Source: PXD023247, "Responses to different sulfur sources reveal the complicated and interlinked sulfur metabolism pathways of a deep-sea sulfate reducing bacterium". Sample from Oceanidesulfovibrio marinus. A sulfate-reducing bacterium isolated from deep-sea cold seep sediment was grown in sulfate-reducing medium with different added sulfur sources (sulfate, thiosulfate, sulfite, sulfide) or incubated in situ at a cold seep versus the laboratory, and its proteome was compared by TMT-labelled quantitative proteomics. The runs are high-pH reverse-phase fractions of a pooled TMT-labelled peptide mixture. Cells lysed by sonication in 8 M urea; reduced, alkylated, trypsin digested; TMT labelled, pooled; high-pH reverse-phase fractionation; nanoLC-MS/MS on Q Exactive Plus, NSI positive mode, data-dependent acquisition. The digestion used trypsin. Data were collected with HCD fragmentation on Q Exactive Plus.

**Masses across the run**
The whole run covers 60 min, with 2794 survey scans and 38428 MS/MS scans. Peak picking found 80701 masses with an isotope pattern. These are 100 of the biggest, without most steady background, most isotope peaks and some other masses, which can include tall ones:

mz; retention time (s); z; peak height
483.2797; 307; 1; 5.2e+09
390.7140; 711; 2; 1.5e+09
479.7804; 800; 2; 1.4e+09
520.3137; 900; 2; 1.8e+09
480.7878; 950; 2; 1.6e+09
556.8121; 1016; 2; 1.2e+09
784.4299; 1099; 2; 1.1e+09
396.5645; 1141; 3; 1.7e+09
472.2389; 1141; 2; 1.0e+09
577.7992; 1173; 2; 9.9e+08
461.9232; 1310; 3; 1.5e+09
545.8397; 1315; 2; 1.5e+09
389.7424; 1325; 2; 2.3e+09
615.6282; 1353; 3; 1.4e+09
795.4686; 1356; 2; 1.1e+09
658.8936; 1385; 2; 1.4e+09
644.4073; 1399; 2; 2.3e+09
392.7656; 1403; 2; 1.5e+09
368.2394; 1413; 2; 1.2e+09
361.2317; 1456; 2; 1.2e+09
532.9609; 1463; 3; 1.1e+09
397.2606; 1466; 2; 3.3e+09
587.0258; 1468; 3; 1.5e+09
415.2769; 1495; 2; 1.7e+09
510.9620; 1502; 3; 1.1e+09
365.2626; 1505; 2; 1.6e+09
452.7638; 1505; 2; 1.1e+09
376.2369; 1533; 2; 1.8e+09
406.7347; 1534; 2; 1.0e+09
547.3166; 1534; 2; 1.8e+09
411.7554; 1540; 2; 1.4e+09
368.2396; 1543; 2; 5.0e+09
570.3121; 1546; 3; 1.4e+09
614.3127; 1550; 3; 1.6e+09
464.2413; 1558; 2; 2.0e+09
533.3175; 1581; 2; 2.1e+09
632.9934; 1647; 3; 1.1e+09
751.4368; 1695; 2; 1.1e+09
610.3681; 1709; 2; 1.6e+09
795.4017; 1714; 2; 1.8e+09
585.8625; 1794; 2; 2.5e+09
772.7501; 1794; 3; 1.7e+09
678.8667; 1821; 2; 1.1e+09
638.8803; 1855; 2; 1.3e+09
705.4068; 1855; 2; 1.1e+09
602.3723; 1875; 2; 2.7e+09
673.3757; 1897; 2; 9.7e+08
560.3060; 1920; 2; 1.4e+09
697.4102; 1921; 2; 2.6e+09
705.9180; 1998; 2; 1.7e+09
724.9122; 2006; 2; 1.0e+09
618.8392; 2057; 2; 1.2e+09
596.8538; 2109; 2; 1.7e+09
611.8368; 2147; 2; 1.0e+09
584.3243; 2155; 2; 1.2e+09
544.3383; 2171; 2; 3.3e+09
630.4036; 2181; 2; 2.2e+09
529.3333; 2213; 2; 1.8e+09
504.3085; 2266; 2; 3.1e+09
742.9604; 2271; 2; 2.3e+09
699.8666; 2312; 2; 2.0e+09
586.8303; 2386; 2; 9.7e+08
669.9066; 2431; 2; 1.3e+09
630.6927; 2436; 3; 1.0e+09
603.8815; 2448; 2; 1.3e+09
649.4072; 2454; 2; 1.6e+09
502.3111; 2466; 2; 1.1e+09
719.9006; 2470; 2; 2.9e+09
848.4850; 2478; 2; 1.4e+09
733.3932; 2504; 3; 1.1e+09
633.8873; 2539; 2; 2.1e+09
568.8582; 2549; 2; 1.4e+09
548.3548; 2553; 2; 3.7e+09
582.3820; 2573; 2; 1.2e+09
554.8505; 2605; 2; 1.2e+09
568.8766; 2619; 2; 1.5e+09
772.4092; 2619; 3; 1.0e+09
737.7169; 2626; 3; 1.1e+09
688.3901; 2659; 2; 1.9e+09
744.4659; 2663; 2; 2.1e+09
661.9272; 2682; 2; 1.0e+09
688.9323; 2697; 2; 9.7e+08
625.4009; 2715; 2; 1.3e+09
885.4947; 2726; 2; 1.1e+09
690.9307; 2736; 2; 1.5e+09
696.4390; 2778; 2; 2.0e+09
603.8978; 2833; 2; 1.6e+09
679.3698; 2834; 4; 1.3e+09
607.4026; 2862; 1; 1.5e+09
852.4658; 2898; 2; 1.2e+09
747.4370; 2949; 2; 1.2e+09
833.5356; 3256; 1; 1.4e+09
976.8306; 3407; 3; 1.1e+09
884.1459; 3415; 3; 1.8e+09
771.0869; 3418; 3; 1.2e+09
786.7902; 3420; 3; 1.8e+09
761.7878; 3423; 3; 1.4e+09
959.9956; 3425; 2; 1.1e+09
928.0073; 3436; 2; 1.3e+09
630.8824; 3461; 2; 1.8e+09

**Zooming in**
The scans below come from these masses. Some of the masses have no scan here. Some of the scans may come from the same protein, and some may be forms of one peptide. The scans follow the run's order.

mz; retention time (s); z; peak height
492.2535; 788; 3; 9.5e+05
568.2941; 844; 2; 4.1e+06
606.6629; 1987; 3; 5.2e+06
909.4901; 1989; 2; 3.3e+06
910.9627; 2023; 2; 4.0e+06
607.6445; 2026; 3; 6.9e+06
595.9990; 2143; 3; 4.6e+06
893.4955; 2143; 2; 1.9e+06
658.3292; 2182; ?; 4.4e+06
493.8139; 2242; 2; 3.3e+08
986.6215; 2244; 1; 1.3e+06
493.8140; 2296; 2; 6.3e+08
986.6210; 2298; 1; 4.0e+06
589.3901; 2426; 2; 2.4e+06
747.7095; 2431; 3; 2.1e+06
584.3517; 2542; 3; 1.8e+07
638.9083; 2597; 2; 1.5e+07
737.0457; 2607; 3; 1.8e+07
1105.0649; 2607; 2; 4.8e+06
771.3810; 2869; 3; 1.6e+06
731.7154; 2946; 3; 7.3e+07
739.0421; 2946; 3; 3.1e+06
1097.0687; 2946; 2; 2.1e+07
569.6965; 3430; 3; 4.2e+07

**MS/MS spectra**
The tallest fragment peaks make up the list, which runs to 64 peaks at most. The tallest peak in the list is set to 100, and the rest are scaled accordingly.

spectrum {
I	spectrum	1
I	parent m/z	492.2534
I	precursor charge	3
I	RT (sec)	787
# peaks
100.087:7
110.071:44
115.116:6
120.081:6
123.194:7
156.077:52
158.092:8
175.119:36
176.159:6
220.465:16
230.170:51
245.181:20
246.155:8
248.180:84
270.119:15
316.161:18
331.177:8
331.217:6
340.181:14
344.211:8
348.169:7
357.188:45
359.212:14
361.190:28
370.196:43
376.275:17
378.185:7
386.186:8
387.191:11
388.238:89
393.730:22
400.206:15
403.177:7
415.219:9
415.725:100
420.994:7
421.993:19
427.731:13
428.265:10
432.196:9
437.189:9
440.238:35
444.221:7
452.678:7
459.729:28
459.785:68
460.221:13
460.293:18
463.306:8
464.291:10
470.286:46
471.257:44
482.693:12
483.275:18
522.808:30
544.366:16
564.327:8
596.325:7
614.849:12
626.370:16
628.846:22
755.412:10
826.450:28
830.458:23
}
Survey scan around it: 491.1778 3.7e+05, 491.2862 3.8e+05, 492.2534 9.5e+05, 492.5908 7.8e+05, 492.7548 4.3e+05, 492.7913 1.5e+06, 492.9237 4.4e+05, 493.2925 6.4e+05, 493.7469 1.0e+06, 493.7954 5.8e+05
Peaks accounted for: -
Proposed peptides: no confident match

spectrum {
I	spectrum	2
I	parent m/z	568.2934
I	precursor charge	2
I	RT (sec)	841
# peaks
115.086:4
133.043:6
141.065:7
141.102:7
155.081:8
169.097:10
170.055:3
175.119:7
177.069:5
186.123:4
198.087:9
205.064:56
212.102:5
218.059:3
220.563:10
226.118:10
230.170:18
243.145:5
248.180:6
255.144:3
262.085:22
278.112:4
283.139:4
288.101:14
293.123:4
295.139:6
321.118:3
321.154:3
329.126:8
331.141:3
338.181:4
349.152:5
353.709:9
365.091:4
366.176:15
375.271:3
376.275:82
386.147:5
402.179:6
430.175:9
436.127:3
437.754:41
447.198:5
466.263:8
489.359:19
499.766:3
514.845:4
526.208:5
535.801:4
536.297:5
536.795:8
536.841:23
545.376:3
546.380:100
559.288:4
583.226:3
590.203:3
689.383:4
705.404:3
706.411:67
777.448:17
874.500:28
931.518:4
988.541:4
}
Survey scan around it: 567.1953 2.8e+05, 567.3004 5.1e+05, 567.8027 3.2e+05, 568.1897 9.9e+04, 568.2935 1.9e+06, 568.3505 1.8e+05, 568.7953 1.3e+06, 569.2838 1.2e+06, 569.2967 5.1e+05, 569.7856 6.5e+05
Peaks accounted for: y1 +K[+229.1629] (376.275), y2 +I (489.359), y3 +G (546.380), y4 +C[+57.0215] (706.411), y4(2+) (353.709), y5 +A (777.448), y6 +P (874.500), y6(2+) (437.754), y7 +G (931.518), y7(2+) (466.263), y8 +G (988.541), b2 +M[+15.9949]G (205.064), b3 +G (262.085), b5 +PA (430.175), b6 +C[+57.0215] (590.203), y4-NH3 (689.383), b2-CH4SO (141.065), b3-CH4SO (198.087), b4-CH4SO (295.139), b5-CH4SO (366.176), b6-CH4SO (526.208), b7-CH4SO (583.226), a2 (177.069), a5 (402.179), precursor-CH4SO(2+) (536.297), precursor-H2O(2+) (559.288), PA-CO internal (141.102), GP internal (155.081), PA internal (169.097), GGP internal (212.102), C[+57.0215]G internal (218.059), GPA internal (226.118), GGPA internal (283.139), PAC[+57.0215] internal (329.126), C[+57.0215]GI internal (331.141), GPAC[+57.0215] internal (386.147), Imm-C(cam) (133.043), intact tag (230.170)
Proposed peptides:
1) M[+15.9949]GGPAC[+57.0215]GIK[+229.1629] 99%
Protein: Periplasmic heavy metal sensor (E8L03_18870, A0ABX6NJV0)

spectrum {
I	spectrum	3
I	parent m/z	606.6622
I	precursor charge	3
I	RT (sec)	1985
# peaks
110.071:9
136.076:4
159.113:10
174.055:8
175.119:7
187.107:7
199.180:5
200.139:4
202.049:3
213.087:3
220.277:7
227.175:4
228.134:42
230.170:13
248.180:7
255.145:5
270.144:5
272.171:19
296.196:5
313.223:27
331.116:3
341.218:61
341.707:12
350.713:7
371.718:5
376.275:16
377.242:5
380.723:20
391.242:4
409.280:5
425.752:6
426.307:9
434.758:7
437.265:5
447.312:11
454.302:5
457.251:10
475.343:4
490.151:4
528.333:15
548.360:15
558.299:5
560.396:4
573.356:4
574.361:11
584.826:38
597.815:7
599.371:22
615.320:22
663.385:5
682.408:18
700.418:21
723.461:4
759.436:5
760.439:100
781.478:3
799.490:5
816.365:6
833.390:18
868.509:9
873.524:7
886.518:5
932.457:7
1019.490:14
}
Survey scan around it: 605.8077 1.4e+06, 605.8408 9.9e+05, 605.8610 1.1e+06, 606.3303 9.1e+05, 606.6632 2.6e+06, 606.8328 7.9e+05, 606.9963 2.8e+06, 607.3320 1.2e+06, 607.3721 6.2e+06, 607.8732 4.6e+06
Peaks accounted for: y1 +R (175.119), y2 +P (272.171), y4 +GQ (457.251), y5 +T (558.299), y6 +G (615.320), y7 +W[+31.9898] (833.390), y8 +V (932.457), y9 +S (1019.490), b4 (528.333), b5 +A (599.371), b6 +T (700.418), b7 +V (799.490), b8 +S (886.518), y2-NH3 (255.145), y7-NH3 (816.365), b6-H2O (682.408), b7-H2O (781.478), b8-H2O (868.509), intact tag (230.170)
Proposed peptides:
1) [+229.1629]-VAGAATVSVW[+31.9898]GTGQPR 90%
Protein: GDP-L-fucose synthase (fcl, A0A6P1ZLX3)

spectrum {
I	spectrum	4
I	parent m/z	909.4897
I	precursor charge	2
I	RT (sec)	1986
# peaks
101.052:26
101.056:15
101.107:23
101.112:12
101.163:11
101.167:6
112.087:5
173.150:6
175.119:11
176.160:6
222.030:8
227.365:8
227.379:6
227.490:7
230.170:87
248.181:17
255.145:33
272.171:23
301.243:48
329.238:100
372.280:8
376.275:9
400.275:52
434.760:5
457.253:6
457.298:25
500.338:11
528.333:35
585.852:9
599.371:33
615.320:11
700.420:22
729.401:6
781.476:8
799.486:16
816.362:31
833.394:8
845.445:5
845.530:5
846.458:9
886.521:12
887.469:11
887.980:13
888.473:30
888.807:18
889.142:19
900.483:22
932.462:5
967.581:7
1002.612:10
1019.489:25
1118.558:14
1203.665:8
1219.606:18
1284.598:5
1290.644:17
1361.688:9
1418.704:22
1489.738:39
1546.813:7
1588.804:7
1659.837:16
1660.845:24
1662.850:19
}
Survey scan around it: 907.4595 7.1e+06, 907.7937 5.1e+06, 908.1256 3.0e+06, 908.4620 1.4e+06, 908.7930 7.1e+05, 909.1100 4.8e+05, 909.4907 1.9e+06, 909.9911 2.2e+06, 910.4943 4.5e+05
Same neutral mass as scan 3, at another charge and at about the same time. Shared peaks include that scan's b8, y1, y2, y4, y6, y7, y8 and y9.
Peaks accounted for: y1 +R (175.119), y2 +P (272.171), y4 +GQ (457.253), y6 +GT (615.320), y7 +W[+31.9898] (833.394), y8 +V (932.462), y9 +S (1019.489), y10 +V (1118.558), y11 +T (1219.606), y12 +A (1290.644), y13 +A (1361.688), y14 +G (1418.704), y15 +A (1489.738), b1 +[+229.1629]-V (329.238), b2 +A (400.275), b3 +G (457.298), b4 +A (528.333), b5 +A (599.371), b6 +T (700.420), b7 +V (799.486), b8 +S (886.521), b10 +VW[+31.9898] (1203.665), b14 (1546.813), y2-NH3 (255.145), y7-NH3 (816.362), b7-H2O (781.476), b9-H2O (967.581), a1 (301.243), a2 (372.280), a4 (500.338), precursor-H2O(2+) (900.483), Imm-R-NH3 (112.087), intact tag (230.170)
Proposed peptides:
1) [+229.1629]-VAGAATVSVW[+31.9898]GTGQPR 90%
Protein: GDP-L-fucose synthase (fcl, A0A6P1ZLX3)

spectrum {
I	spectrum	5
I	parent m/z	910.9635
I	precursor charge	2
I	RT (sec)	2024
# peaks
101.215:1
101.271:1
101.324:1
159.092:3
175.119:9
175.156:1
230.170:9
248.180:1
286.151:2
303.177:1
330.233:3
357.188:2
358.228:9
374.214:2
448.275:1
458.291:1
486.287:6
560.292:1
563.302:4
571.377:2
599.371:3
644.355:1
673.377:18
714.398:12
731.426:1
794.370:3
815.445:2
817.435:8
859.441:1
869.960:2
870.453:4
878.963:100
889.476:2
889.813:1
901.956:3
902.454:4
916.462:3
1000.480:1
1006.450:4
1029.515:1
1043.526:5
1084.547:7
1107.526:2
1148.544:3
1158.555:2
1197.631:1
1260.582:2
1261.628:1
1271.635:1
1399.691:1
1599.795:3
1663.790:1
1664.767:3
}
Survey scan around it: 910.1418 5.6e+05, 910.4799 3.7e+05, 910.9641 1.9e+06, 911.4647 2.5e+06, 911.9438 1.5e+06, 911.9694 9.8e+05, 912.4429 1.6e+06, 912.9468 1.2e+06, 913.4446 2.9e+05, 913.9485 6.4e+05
Peaks accounted for: y1 +R (175.119), y2 +Q (303.177), y3 +A (374.214), y4 +W (560.292), y5 +L (673.377), y7 +AD (859.441), y9 +TM[+15.9949] (1107.526), b1 +[+229.1629]-Q (358.228), b2 +Q (486.287), b3 +L (599.371), b4 +D (714.398), b5 +T (815.445), b8 +M[+15.9949]AD (1148.544), b9 +L (1261.628), y2-NH3 (286.151), y3-NH3 (357.188), y9-CH4SO (1043.526), y10-CH4SO (1158.555), y11-CH4SO (1271.635), y12-CH4SO (1399.691), b8-CH4SO (1084.547), b9-CH4SO (1197.631), a1 (330.233), a2 (458.291), a3 (571.377), precursor-CH4SO(2+) (878.963), precursor-H2O(2+) (901.956), precursor-NH3(2+) (902.454), Imm-W (159.092), intact tag (230.170)
Proposed peptides:
1) [+229.1629]-QQLDTM[+15.9949]ADLWAQR 99%
Protein: Periplasmic heavy metal sensor (E8L03_18870, A0ABX6NJV0)

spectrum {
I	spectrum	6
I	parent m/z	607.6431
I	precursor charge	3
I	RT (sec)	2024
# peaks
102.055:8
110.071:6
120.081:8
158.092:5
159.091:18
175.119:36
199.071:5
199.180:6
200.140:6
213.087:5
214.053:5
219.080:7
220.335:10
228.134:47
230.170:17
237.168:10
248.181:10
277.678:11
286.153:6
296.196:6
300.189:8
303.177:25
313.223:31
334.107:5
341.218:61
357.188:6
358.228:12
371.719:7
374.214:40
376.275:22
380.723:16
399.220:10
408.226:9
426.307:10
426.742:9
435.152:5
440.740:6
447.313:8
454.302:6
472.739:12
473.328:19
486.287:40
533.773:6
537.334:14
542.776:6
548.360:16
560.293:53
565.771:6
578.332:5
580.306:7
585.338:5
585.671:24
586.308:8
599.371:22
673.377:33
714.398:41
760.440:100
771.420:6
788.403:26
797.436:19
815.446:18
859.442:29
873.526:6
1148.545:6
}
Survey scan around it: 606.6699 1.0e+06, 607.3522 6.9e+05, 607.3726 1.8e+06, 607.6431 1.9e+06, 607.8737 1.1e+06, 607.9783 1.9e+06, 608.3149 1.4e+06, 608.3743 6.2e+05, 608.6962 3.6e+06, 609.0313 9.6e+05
The same neutral mass as scan 5, at another charge and at about the same time. The peaks in common include that scan's b5, b8, y1, y2, y3, y4, y5 and y7.
Peaks accounted for: y1 +R (175.119), y2 +Q (303.177), y3 +A (374.214), y4 +W (560.293), y5 +L (673.377), y6 +D (788.403), y7 +A (859.442), b1 +[+229.1629]-Q (358.228), b2 +Q (486.287), b3 +L (599.371), b4 +D (714.398), b5 +T (815.446), b8 +M[+15.9949]AD (1148.545), y1-NH3 (158.092), y2-NH3 (286.153), y3-NH3 (357.188), b5-H2O (797.436), precursor-CH4SO(3+) (586.308), M[+15.9949]A internal (219.080), M[+15.9949]AD internal (334.107), DTM[+15.9949]A internal (435.152), Imm-W (159.091), intact tag (230.170)
Proposed peptides:
1) [+229.1629]-QQLDTM[+15.9949]ADLWAQR 99%
Protein: Periplasmic heavy metal sensor (E8L03_18870, A0ABX6NJV0)

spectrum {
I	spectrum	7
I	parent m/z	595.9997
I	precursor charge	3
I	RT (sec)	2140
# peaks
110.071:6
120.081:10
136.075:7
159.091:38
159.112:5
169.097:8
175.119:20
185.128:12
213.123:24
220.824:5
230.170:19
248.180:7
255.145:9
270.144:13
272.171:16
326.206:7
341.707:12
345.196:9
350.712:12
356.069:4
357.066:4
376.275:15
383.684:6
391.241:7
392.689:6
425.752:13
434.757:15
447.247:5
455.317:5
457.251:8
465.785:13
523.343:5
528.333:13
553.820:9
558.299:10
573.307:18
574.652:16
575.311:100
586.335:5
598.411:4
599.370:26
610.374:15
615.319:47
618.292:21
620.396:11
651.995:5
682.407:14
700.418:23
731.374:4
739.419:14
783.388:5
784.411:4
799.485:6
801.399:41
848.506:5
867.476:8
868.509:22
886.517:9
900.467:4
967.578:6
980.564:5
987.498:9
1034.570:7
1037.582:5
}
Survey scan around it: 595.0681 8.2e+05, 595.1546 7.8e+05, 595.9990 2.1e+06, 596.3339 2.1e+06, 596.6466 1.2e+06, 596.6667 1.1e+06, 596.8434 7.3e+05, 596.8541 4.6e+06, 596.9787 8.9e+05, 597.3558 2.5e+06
Relative to scan 3, the neutral mass is about 31.99 Da lighter. Recurring here: scan 3's b6, b7, b8, y1, y2, y4, y5 and y6. Moved by the same mass: that scan's y7 to 801.399, y8 to 900.467, y9 to 987.498.
Peaks accounted for: y1 +R (175.119), y2 +P (272.171), y4 +GQ (457.251), y5 +T (558.299), y6 +G (615.319), y7 +W (801.399), y8 +V (900.467), y9 +S (987.498), b4 (528.333), b5 +A (599.370), b6 +T (700.418), b7 +V (799.485), b8 +S (886.517), y2-NH3 (255.145), y7-H2O (783.388), y7-NH3(2+) (392.689), b6-H2O (682.407), b8-H2O (868.509), b9-H2O (967.578), Imm-W (159.091), intact tag (230.170)
Proposed peptides:
1) [+229.1629]-VAGAATVSVWGTGQPR 99%
Protein: GDP-L-fucose synthase (fcl, A0A6P1ZLX3)

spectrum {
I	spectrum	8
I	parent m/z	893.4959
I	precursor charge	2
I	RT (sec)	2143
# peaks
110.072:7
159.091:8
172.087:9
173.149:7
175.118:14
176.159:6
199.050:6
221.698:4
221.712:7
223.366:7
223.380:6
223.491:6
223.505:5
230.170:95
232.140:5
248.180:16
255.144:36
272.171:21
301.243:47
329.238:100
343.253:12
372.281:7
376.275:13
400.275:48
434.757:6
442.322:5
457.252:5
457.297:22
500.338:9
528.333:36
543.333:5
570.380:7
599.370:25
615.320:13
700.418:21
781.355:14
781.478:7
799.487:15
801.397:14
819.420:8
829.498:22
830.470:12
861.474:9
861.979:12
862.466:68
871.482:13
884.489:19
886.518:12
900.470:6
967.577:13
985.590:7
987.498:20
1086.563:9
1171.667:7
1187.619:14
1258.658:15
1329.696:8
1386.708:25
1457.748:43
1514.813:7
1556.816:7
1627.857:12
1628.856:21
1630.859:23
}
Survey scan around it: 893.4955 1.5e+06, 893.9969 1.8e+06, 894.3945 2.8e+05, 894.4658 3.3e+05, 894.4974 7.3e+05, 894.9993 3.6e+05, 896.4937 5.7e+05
Same neutral mass as scan 7, in a different charge state and at about the same time. The peaks in common include that scan's b8, y1, y2, y4, y6, y7, y8 and y9.
Peaks accounted for: y1 +R (175.118), y2 +P (272.171), y4 +GQ (457.252), y6 +GT (615.320), y7 +W (801.397), y8 +V (900.470), y9 +S (987.498), y10 +V (1086.563), y11 +T (1187.619), y12 +A (1258.658), y13 +A (1329.696), y14 +G (1386.708), y15 +A (1457.748), b1 +[+229.1629]-V (329.238), b2 +A (400.275), b3 +G (457.297), b4 +A (528.333), b5 +A (599.370), b6 +T (700.418), b7 +V (799.487), b8 +S (886.518), b9 +V (985.590), b10 +W (1171.667), b14 (1514.813), y2-NH3 (255.144), b7-H2O (781.478), b9-H2O (967.577), a1 (301.243), a2 (372.281), a4 (500.338), precursor-H2O(2+) (884.489), Imm-W (159.091), intact tag (230.170)
Proposed peptides:
1) [+229.1629]-VAGAATVSVWGTGQPR 99%
Protein: GDP-L-fucose synthase (fcl, A0A6P1ZLX3)

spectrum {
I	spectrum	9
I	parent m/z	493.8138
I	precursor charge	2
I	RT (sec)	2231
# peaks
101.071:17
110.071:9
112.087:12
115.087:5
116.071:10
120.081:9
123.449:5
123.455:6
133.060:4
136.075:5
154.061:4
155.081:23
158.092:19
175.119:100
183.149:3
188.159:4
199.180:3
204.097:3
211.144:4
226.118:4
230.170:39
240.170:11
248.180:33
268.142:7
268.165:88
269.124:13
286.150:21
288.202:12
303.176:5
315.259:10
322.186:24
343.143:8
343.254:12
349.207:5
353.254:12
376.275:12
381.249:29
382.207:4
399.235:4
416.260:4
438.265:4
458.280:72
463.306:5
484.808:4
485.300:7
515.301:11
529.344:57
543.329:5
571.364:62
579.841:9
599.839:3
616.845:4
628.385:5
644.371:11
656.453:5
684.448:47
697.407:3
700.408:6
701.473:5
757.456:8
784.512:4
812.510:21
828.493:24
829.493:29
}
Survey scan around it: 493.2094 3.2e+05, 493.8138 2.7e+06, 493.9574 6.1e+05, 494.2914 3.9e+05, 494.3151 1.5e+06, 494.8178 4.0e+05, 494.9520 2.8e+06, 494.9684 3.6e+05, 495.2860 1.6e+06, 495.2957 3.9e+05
Peaks accounted for: y1 +R (175.119), y2 +L (288.202), y4 +AG (416.260), y5 +L (529.344), y6 +D (644.371), b1 +[+229.1629]-I (343.254), b2 +D (458.280), b3 +L (571.364), b6 +AGL (812.510), y1-NH3 (158.092), y4-NH3 (399.235), a1 (315.259), a6 (784.512), precursor-H2O(2+) (484.808), precursor-NH3(2+) (485.300), Imm-R-NH3 (112.087), intact tag (230.170)
Proposed peptides:
1) [+229.1629]-IDLAGLR 85%
Protein: Periplasmic heavy metal sensor (E8L03_18870, A0ABX6NJV0)

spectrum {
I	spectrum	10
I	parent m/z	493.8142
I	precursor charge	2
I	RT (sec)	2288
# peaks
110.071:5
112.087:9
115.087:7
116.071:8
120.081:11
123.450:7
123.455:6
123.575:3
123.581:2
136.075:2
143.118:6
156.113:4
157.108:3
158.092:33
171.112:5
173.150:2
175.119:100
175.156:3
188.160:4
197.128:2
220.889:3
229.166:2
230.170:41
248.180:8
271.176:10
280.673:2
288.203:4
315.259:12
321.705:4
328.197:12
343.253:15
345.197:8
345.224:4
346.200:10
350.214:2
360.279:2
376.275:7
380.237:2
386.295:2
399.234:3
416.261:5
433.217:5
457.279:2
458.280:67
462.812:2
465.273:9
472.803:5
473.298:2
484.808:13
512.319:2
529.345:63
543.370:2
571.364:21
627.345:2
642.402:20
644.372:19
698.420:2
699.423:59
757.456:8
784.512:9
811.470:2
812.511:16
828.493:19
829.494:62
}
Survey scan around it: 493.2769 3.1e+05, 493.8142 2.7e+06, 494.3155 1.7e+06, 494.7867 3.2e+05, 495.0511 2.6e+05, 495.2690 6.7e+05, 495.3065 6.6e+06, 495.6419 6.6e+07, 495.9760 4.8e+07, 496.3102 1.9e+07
The same precursor as scan 9. Shared peaks include scan 9's b2, b3, b6, y1, y2, y4, y5 and y6.
Peaks accounted for: y1 +R (175.119), y2 +L (288.203), y3 +G (345.224), y4 +A (416.261), y5 +L (529.345), y6 +D (644.372), b1 +[+229.1629]-I (343.253), b2 +D (458.280), b3 +L (571.364), b4 +A (642.402), b5 +G (699.423), b6 +L (812.511), y1-H2O (157.108), y1-NH3 (158.092), y2-NH3 (271.176), y3-NH3 (328.197), y4-NH3 (399.234), y5-NH3 (512.319), y6-NH3 (627.345), a1 (315.259), a3 (543.370), a6 (784.512), precursor-H2O(2+) (484.808), GL-CO internal (143.118), GL internal (171.112), Imm-R-NH3 (112.087), intact tag (230.170)
Proposed peptides:
1) [+229.1629]-IDLAGLR 99%
Protein: Periplasmic heavy metal sensor (E8L03_18870, A0ABX6NJV0)

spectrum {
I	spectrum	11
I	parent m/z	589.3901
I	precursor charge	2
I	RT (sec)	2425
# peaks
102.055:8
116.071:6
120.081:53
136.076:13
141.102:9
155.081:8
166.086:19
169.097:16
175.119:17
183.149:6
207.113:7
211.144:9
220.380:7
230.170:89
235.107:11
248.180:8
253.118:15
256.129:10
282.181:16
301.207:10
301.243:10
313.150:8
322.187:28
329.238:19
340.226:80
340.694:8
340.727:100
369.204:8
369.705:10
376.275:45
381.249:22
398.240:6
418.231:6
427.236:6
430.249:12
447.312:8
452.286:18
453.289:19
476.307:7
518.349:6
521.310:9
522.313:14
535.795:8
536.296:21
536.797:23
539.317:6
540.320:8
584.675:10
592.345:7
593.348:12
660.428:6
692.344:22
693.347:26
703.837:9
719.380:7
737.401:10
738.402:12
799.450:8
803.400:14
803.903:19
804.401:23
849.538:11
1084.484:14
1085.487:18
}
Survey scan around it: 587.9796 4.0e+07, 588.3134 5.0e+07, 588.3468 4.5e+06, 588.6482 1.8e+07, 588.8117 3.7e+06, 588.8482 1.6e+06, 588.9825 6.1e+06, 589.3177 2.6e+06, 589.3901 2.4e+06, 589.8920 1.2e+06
Peaks accounted for: y1 +K[+229.1629] (376.275), y2 +A (447.312), y3 +A (518.349), y6 +FLA (849.538), b1 +[+229.1629]-V (329.238), b2 +F (476.307), b4 +LA (660.428), a1 (301.243), Imm-F (120.081), intact tag (230.170)
Proposed peptides:
1) [+229.1629]-VFLAAAK[+229.1629] 50%
Protein: GDP-L-fucose synthase (fcl, A0A6P1ZLX3), if the peptide is right

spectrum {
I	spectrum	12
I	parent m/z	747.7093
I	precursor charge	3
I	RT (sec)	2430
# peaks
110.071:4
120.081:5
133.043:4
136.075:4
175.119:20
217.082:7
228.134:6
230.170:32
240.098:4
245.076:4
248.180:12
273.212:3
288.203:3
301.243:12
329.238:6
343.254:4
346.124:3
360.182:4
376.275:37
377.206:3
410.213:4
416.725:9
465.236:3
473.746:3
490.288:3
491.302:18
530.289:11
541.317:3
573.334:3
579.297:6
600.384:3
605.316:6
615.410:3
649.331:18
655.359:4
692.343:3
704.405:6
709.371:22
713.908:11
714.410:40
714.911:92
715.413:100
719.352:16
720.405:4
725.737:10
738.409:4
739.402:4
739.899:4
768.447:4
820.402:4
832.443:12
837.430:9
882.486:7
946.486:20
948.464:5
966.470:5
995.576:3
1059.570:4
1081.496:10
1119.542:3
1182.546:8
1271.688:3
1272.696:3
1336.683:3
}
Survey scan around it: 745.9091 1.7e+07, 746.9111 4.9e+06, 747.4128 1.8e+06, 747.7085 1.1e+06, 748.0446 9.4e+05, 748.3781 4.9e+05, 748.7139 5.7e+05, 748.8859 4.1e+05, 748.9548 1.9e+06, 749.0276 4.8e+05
Peaks accounted for: y1 +K[+229.1629] (376.275), y2 +D (491.302), y3 +W[+31.9898] (709.371), y4 +Q (837.430), y5 +E (966.470), y6 +D (1081.496), y7 +T (1182.546), b1 +[+229.1629]-M[+15.9949] (377.206), b2 +L (490.288), b3 +D (605.316), b4 +N (719.352), b5 +L (832.443), b6 +N (946.486), b7 +L (1059.570), y3-NH3 (692.343), y4-NH3 (820.402), y4-H2O(2+) (410.213), y5-H2O (948.464), b3-CH4SO (541.317), b4-CH4SO (655.359), b5-CH4SO (768.447), b6-CH4SO (882.486), b7-CH4SO (995.576), TDE internal (346.124), intact tag (230.170)
Proposed peptides:
1) [+229.1629]-M[+15.9949]LDNLNLTDEQW[+31.9898]DK[+229.1629] 90%
Protein: Periplasmic heavy metal sensor (E8L03_18870, A0ABX6NJV0)

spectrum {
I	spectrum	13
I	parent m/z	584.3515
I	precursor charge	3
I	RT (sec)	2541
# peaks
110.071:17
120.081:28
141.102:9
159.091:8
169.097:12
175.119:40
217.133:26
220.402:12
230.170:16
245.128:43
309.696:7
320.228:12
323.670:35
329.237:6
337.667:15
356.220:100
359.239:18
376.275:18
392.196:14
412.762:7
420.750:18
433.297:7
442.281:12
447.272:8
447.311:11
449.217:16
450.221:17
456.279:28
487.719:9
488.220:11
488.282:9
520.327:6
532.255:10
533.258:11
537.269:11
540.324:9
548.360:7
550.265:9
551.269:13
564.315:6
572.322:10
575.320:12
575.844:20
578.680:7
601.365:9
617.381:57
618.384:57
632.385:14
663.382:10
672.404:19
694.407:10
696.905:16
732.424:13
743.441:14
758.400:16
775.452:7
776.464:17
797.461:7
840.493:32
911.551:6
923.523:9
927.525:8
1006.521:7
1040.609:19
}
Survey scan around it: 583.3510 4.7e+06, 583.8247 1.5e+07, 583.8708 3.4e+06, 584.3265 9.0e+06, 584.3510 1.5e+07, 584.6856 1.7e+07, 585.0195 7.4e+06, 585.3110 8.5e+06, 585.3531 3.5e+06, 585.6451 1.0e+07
Peaks accounted for: y1 +R (175.119), y3 +AI (359.239), y4 +E (488.282), y5 +L (601.365), y6 +A (672.404), y7 +A (743.441), y8 +P (840.493), y8(2+) (420.750), y9 +S (927.525), y10 +L (1040.609), b4(2+) (356.220), b5(2+) +L (412.762), b6 +S (911.551), b6(2+) (456.279), b8(2+) +PA (540.324), b9(2+) +A (575.844), b10(2+) +L (632.385), b11(2+) +E (696.905), b12(2+) +A (732.424), b4-NH3 (694.407), b6-H2O(2+) (447.272), precursor-NH3(3+) (578.680), intact tag (230.170)
Proposed peptides:
1) [+229.1629]-RPLDLSPAALEAIR 99%
Protein: PEP-CTERM-box response regulator transcription factor (prsR, A0A6P1ZAB5)
Further peaks fit a co-eluting peptide: [+229.1629]-VENWFADDTAK[+229.1629] [z=3] - y1 (376.275), y2 (447.311), y3 (548.360), b3 (572.322), y4 (663.382), b4 (758.400)

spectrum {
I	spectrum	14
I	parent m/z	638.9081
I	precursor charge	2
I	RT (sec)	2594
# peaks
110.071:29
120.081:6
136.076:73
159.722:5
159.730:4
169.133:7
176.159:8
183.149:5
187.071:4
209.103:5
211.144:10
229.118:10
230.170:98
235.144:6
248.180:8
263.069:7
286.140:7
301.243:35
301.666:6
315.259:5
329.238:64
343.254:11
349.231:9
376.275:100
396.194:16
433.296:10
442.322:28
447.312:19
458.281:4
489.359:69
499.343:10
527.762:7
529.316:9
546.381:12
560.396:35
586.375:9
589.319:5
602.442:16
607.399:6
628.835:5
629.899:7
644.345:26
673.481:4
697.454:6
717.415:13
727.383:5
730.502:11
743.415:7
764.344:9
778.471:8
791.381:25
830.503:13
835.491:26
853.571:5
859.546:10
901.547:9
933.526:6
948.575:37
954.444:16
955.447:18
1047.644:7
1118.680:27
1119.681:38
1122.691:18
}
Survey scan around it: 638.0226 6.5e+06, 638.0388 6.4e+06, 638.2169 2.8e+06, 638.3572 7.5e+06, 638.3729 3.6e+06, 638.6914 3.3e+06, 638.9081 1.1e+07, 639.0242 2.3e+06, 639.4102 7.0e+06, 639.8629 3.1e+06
Peaks accounted for: y1 +K[+229.1629] (376.275), y2 +A (447.312), y3 +L (560.396), y5 +SM (778.471), y6 +G (835.491), y7 +L (948.575), b1 +[+229.1629]-V (329.238), b2 +L (442.322), b3 +G (499.343), b4 +S (586.375), b5 +M (717.415), b6 +L (830.503), a1 (301.243), precursor-H2O(2+) (629.899), intact tag (230.170)
Proposed peptides:
1) [+229.1629]-VLGSMLAK[+229.1629] 99%
Protein: Yip1 domain-containing protein (E8L03_00490, A0ABX6NA69)
Further peaks fit a co-eluting peptide: [+229.1629]-EVADM[+15.9949]YVEGAILK[+229.1629] [z=3] - b2 (458.281), y2 (489.359), b3 (529.316), y3 (602.442), b4 (644.345), y4 (673.481), y5 (730.502), b5 (791.381), y6 (859.546), b6 (954.444)

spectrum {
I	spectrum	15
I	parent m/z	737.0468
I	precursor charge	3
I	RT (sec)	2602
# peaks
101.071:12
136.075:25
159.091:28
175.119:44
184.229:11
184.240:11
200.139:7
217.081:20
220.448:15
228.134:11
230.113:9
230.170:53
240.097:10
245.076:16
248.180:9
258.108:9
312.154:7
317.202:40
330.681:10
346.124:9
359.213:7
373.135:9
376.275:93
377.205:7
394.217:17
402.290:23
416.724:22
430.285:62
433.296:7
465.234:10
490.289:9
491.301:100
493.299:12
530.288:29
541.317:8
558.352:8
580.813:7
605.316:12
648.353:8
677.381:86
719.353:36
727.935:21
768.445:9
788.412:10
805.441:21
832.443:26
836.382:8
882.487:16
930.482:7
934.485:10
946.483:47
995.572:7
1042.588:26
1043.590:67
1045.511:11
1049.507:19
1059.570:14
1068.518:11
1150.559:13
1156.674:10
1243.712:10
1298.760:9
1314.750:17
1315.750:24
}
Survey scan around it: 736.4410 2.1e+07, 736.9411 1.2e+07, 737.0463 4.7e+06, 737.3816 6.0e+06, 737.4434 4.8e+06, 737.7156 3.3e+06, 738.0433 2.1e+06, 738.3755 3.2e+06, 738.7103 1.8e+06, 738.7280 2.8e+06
Relative to scan 12, this peptide measures about 31.99 Da lighter. The peaks in common include scan 12's b2, b3, b4, b5, b6, b7, y1 and y2. Moved by the same mass: scan 12's y3 to 677.381, y4 to 805.441, y5 to 934.485, y6 to 1049.507, y7 to 1150.559.
Peaks accounted for: y1 +K[+229.1629] (376.275), y2 +D (491.301), y3 +W (677.381), y4 +Q (805.441), y5 +E (934.485), y6 +D (1049.507), y7 +T (1150.559), b1 +[+229.1629]-M[+15.9949] (377.205), b2 +L (490.289), b3 +D (605.316), b4 +N (719.353), b5 +L (832.443), b6 +N (946.483), b7 +L (1059.570), y3-NH3(2+) (330.681), y4-NH3 (788.412), y4-H2O(2+) (394.217), b3-CH4SO (541.317), b5-CH4SO (768.445), b6-CH4SO (882.487), b7-CH4SO (995.572), NL-CO internal (200.139), TD internal (217.081), NL internal (228.134), EQ-CO internal (230.113), EQ-H2O internal (240.097), DE internal (245.076), EQ internal (258.108), TDE internal (346.124), DEQ internal (373.135), Imm-Q (101.071), Imm-W (159.091), intact tag (230.170)
Proposed peptides:
1) [+229.1629]-M[+15.9949]LDNLNLTDEQWDK[+229.1629] 99%
Protein: Periplasmic heavy metal sensor (E8L03_18870, A0ABX6NJV0)

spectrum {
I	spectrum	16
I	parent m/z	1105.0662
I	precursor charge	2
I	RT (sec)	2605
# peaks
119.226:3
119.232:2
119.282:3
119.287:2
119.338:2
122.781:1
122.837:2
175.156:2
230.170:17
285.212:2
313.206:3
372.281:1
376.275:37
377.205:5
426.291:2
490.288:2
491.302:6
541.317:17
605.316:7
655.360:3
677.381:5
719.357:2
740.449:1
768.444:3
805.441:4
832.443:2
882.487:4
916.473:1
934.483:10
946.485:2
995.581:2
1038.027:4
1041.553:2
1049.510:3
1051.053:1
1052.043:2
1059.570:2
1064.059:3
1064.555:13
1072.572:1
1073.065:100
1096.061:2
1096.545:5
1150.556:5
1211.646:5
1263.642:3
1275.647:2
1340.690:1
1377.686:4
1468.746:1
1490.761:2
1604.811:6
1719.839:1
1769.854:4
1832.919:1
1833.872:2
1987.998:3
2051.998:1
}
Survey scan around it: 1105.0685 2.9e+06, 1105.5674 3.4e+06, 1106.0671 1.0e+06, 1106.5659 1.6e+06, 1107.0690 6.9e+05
The same neutral mass as scan 15, at another charge and at about the same time. Recurring here: that scan's b7, y1, y2, y3, y4, y5, y6 and y7.
Peaks accounted for: y1 +K[+229.1629] (376.275), y2 +D (491.302), y3 +W (677.381), y4 +Q (805.441), y5 +E (934.483), y6 +D (1049.510), y7 +T (1150.556), y8 +L (1263.642), y9 +N (1377.686), y10 +L (1490.761), y11 +N (1604.811), y12 +D (1719.839), y13 +L (1832.919), b1 +[+229.1629]-M[+15.9949] (377.205), b2 +L (490.288), b3 +D (605.316), b4 +N (719.357), b5 +L (832.443), b6 +N (946.485), b7 +L (1059.570), b9 +TD (1275.647), y5-H2O (916.473), b2-CH4SO (426.291), b3-CH4SO (541.317), b4-CH4SO (655.360), b5-CH4SO (768.444), b6-CH4SO (882.487), b7-H2O (1041.553), b9-CH4SO (1211.646), b10-CH4SO (1340.690), b11-CH4SO (1468.746), b13-CH4SO (1769.854), precursor-CH4SO(2+) (1073.065), precursor-H2O(2+) (1096.061), precursor-NH3(2+) (1096.545), intact tag (230.170)
Proposed peptides:
1) [+229.1629]-M[+15.9949]LDNLNLTDEQWDK[+229.1629] 99%
Protein: Periplasmic heavy metal sensor (E8L03_18870, A0ABX6NJV0)

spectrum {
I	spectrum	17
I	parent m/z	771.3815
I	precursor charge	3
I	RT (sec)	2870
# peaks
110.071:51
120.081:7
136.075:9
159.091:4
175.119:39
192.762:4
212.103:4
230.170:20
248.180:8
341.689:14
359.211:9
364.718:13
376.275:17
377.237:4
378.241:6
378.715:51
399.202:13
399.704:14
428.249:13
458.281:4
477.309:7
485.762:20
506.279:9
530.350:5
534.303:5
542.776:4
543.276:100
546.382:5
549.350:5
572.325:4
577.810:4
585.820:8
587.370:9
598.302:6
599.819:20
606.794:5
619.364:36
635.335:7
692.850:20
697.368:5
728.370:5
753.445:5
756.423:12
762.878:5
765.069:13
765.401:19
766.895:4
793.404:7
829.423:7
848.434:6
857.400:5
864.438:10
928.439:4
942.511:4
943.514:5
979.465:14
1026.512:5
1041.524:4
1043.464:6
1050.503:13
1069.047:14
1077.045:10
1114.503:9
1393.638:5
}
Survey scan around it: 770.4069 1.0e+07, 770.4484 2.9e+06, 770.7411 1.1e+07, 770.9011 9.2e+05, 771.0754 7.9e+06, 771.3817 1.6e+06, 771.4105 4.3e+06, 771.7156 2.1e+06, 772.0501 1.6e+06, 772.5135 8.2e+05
Peaks accounted for: y1 +R (175.119), y4 +YLM[+15.9949] (598.302), y5 +V (697.368), y6 +C[+57.0215] (857.400), y7 +A (928.439), y8 +D (1043.464), y9 +A (1114.503), b1 +[+229.1629]-E (359.211), b2 +F (506.279), b3 +L (619.364), b4 +H (756.423), b4(2+) (378.715), b5(2+) +V (428.249), b6(2+) +D (485.762), b7(2+) +D (543.276), b8(2+) +L (599.819), b9(2+) +A (635.335), b10(2+) +D (692.850), b11(2+) +A (728.370), y4-CH4SO (534.303), y6-CH4SO (793.404), y7-CH4SO (864.438), y8-CH4SO (979.465), y9-CH4SO (1050.503), y12-CH4SO (1393.638), Imm-H (110.071), Imm-F (120.081), Imm-Y (136.075), intact tag (230.170)
Proposed peptides:
1) [+229.1629]-EFLHVDDLADAC[+57.0215]VYLM[+15.9949]R 99%
Protein: GDP-L-fucose synthase (fcl, A0A6P1ZLX3)

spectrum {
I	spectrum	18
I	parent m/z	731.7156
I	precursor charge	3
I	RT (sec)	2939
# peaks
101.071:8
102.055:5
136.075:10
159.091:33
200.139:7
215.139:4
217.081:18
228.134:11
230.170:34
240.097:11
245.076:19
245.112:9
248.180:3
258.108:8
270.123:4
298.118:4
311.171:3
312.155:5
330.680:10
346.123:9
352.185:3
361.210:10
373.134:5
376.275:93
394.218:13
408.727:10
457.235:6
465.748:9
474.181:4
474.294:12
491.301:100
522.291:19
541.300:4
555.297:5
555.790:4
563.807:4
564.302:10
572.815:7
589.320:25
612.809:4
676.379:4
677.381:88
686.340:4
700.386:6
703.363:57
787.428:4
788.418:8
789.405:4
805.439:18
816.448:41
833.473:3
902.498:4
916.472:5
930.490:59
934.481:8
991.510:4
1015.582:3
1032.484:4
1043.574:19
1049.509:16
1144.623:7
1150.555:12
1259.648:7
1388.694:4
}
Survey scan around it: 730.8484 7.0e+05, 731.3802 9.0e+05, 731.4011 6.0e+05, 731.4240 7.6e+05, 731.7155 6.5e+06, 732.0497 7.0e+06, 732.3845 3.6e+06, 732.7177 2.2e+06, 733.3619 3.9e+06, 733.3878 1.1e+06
Relative to scan 16, this peptide measures about 15.99 Da lighter. The peaks in common include scan 16's y1, y2, y3, y4, y5, y6 and y7. Moved by the same mass: that scan's b1 to 361.210, b2 to 474.294, b3 to 589.320, b4 to 703.363, b5 to 816.448.
Peaks accounted for: y1 +K[+229.1629] (376.275), y2 +D (491.301), y3 +W (677.381), y4 +Q (805.439), y5 +E (934.481), y6 +D (1049.509), y7 +T (1150.555), b1 +[+229.1629]-M (361.210), b2 +L (474.294), b3 +D (589.320), b4 +N (703.363), b5 +L (816.448), b6 +N (930.490), b7 +L (1043.574), b8 +T (1144.623), b9 +D (1259.648), b10 +E (1388.694), y3-NH3(2+) (330.680), y4-H2O (787.428), y4-NH3 (788.418), y4-H2O(2+) (394.218), y5-H2O (916.472), y6-NH3 (1032.484), b4-NH3 (686.340), a6 (902.498), a7 (1015.582), NL-CO internal (200.139), LT internal (215.139), TD internal (217.081), NL internal (228.134), EQ-H2O internal (240.097), DE internal (245.076), EQ internal (258.108), TDE internal (346.123), DEQ internal (373.134), TDEQ internal (474.181), Imm-Q (101.071), Imm-E (102.055), Imm-W (159.091), intact tag (230.170)
Proposed peptides:
1) [+229.1629]-MLDNLNLTDEQWDK[+229.1629] 99%
Protein: Periplasmic heavy metal sensor (E8L03_18870, A0ABX6NJV0)

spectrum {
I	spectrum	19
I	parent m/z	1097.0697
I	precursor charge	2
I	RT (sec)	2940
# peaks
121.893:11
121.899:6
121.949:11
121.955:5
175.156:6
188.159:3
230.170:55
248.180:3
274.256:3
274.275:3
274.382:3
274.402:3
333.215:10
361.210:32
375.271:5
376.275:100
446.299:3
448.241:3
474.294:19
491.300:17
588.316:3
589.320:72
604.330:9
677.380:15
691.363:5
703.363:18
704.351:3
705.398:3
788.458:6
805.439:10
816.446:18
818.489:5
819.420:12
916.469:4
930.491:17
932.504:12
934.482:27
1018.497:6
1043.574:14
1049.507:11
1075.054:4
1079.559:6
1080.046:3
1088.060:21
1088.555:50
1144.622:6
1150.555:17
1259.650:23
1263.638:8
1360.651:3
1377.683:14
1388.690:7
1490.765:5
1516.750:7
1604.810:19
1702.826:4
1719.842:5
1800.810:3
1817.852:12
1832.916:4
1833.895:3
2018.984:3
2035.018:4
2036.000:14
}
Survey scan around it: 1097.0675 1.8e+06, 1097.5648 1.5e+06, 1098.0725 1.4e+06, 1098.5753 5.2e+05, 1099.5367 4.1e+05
Same neutral mass as scan 18, in a different charge state and at about the same time. The peaks in common include that scan's b10, y1, y2, y3, y4, y5, y6 and y7.
Peaks accounted for: y1 +K[+229.1629] (376.275), y2 +D (491.300), y3 +W (677.380), y4 +Q (805.439), y5 +E (934.482), y6 +D (1049.507), y7 +T (1150.555), y8 +L (1263.638), y9 +N (1377.683), y10 +L (1490.765), y11 +N (1604.810), y12 +D (1719.842), y13 +L (1832.916), b1 +[+229.1629]-M (361.210), b2 +L (474.294), b3 +D (589.320), b4 +N (703.363), b5 +L (816.446), b6 +N (930.491), b7 +L (1043.574), b8 +T (1144.622), b9 +D (1259.650), b10 +E (1388.690), b11 +Q (1516.750), b12 +W (1702.826), b13 +D (1817.852), y5-H2O (916.469), y9-NH3 (1360.651), a1 (333.215), a2 (446.299), precursor-H2O(2+) (1088.060), precursor-NH3(2+) (1088.555), intact tag (230.170)
Proposed peptides:
1) [+229.1629]-MLDNLNLTDEQWDK[+229.1629] 99%
Protein: Periplasmic heavy metal sensor (E8L03_18870, A0ABX6NJV0)

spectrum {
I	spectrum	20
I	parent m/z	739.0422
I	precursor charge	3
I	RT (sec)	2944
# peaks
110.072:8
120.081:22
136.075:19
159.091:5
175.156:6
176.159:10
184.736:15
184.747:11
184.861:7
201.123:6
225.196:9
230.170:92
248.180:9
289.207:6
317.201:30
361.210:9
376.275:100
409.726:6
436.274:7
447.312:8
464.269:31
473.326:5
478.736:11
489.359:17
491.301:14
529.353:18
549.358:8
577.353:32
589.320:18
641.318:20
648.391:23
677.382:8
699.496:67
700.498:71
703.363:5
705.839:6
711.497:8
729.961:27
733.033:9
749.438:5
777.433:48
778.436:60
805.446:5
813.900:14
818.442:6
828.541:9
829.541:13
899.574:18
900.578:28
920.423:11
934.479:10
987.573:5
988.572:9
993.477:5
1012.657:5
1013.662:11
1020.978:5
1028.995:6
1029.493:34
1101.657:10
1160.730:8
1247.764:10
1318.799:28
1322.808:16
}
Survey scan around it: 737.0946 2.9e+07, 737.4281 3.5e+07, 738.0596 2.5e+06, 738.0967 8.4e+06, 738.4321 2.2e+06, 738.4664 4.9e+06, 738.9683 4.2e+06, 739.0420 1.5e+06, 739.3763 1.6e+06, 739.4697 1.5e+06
Relative to scan 18, the neutral mass is about 21.98 Da heavier. Recurring here: that scan's b1, b3, b4, y1, y2, y3, y4 and y5.
Peaks accounted for: y1 +K[+229.1629] (376.275), y2 +D (491.301), y3 +W (677.382), y4 +Q (805.446), y5 +E (934.479), y11(2+) (813.900), b1 +[+229.1629]-M (361.210), b3 +LD (589.320), b4 +N (703.363), precursor-H2O(3+) (733.033), Imm-W (159.091), intact tag (230.170)
Proposed peptides:
1) [+229.1629]-MLDNLNLTDEQWDK[+229.1629] with a sodium ion in place of a proton (+21.982 Da) (unlocalised) 90%
Protein: Periplasmic heavy metal sensor (E8L03_18870, A0ABX6NJV0)

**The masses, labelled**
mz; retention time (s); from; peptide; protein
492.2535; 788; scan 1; no label; -
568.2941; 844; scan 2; M[+15.9949]GGPAC[+57.0215]GIK[+229.1629]; Periplasmic heavy metal sensor (A0ABX6NJV0)
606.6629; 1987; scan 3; [+229.1629]-VAGAATVSVW[+31.9898]GTGQPR; fcl
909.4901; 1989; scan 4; [+229.1629]-VAGAATVSVW[+31.9898]GTGQPR; fcl
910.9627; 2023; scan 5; [+229.1629]-QQLDTM[+15.9949]ADLWAQR; Periplasmic heavy metal sensor (A0ABX6NJV0)
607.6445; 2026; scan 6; [+229.1629]-QQLDTM[+15.9949]ADLWAQR; Periplasmic heavy metal sensor (A0ABX6NJV0)
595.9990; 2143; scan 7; [+229.1629]-VAGAATVSVWGTGQPR; fcl
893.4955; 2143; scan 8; [+229.1629]-VAGAATVSVWGTGQPR; fcl
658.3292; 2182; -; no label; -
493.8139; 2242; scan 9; [+229.1629]-IDLAGLR; Periplasmic heavy metal sensor (A0ABX6NJV0)
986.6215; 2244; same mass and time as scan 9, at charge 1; [+229.1629]-IDLAGLR; Periplasmic heavy metal sensor (A0ABX6NJV0)
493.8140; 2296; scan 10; [+229.1629]-IDLAGLR; Periplasmic heavy metal sensor (A0ABX6NJV0)
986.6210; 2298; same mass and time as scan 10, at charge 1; [+229.1629]-IDLAGLR; Periplasmic heavy metal sensor (A0ABX6NJV0)
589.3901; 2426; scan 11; [+229.1629]-VFLAAAK[+229.1629] (only a guess); fcl, if the peptide is right
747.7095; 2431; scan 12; [+229.1629]-M[+15.9949]LDNLNLTDEQW[+31.9898]DK[+229.1629]; Periplasmic heavy metal sensor (A0ABX6NJV0)
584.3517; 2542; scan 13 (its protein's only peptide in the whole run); [+229.1629]-RPLDLSPAALEAIR; prsR (rests on one peptide)
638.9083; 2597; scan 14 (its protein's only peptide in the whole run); [+229.1629]-VLGSMLAK[+229.1629]; Yip1 domain-containing protein (A0ABX6NA69) (rests on one peptide)
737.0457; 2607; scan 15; [+229.1629]-M[+15.9949]LDNLNLTDEQWDK[+229.1629]; Periplasmic heavy metal sensor (A0ABX6NJV0)
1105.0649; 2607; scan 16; [+229.1629]-M[+15.9949]LDNLNLTDEQWDK[+229.1629]; Periplasmic heavy metal sensor (A0ABX6NJV0)
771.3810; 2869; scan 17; [+229.1629]-EFLHVDDLADAC[+57.0215]VYLM[+15.9949]R; fcl
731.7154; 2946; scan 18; [+229.1629]-MLDNLNLTDEQWDK[+229.1629]; Periplasmic heavy metal sensor (A0ABX6NJV0)
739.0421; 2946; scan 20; [+229.1629]-MLDNLNLTDEQWDK[+229.1629] and a sodium ion in place of a proton (+21.982 Da), position not fixed by the fragments; Periplasmic heavy metal sensor (A0ABX6NJV0)
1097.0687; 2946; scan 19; [+229.1629]-MLDNLNLTDEQWDK[+229.1629]; Periplasmic heavy metal sensor (A0ABX6NJV0)
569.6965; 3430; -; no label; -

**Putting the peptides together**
- Scans 2, 5, 6, 9, 10, 12, 15, 16, 18, 19 and 20: 4 peptides of Periplasmic heavy metal sensor (E8L03_18870, A0ABX6NJV0). These scans cover residues 116-124, 132-145, 152-164 and 169-175 of its 225 residues.
- Scans 3, 4, 7, 8 and 17: 2 peptides of GDP-L-fucose synthase (fcl, A0A6P1ZLX3). These scans cover residues 194-209 and 211-227 of its 316 residues. Scan 11 may belong here too.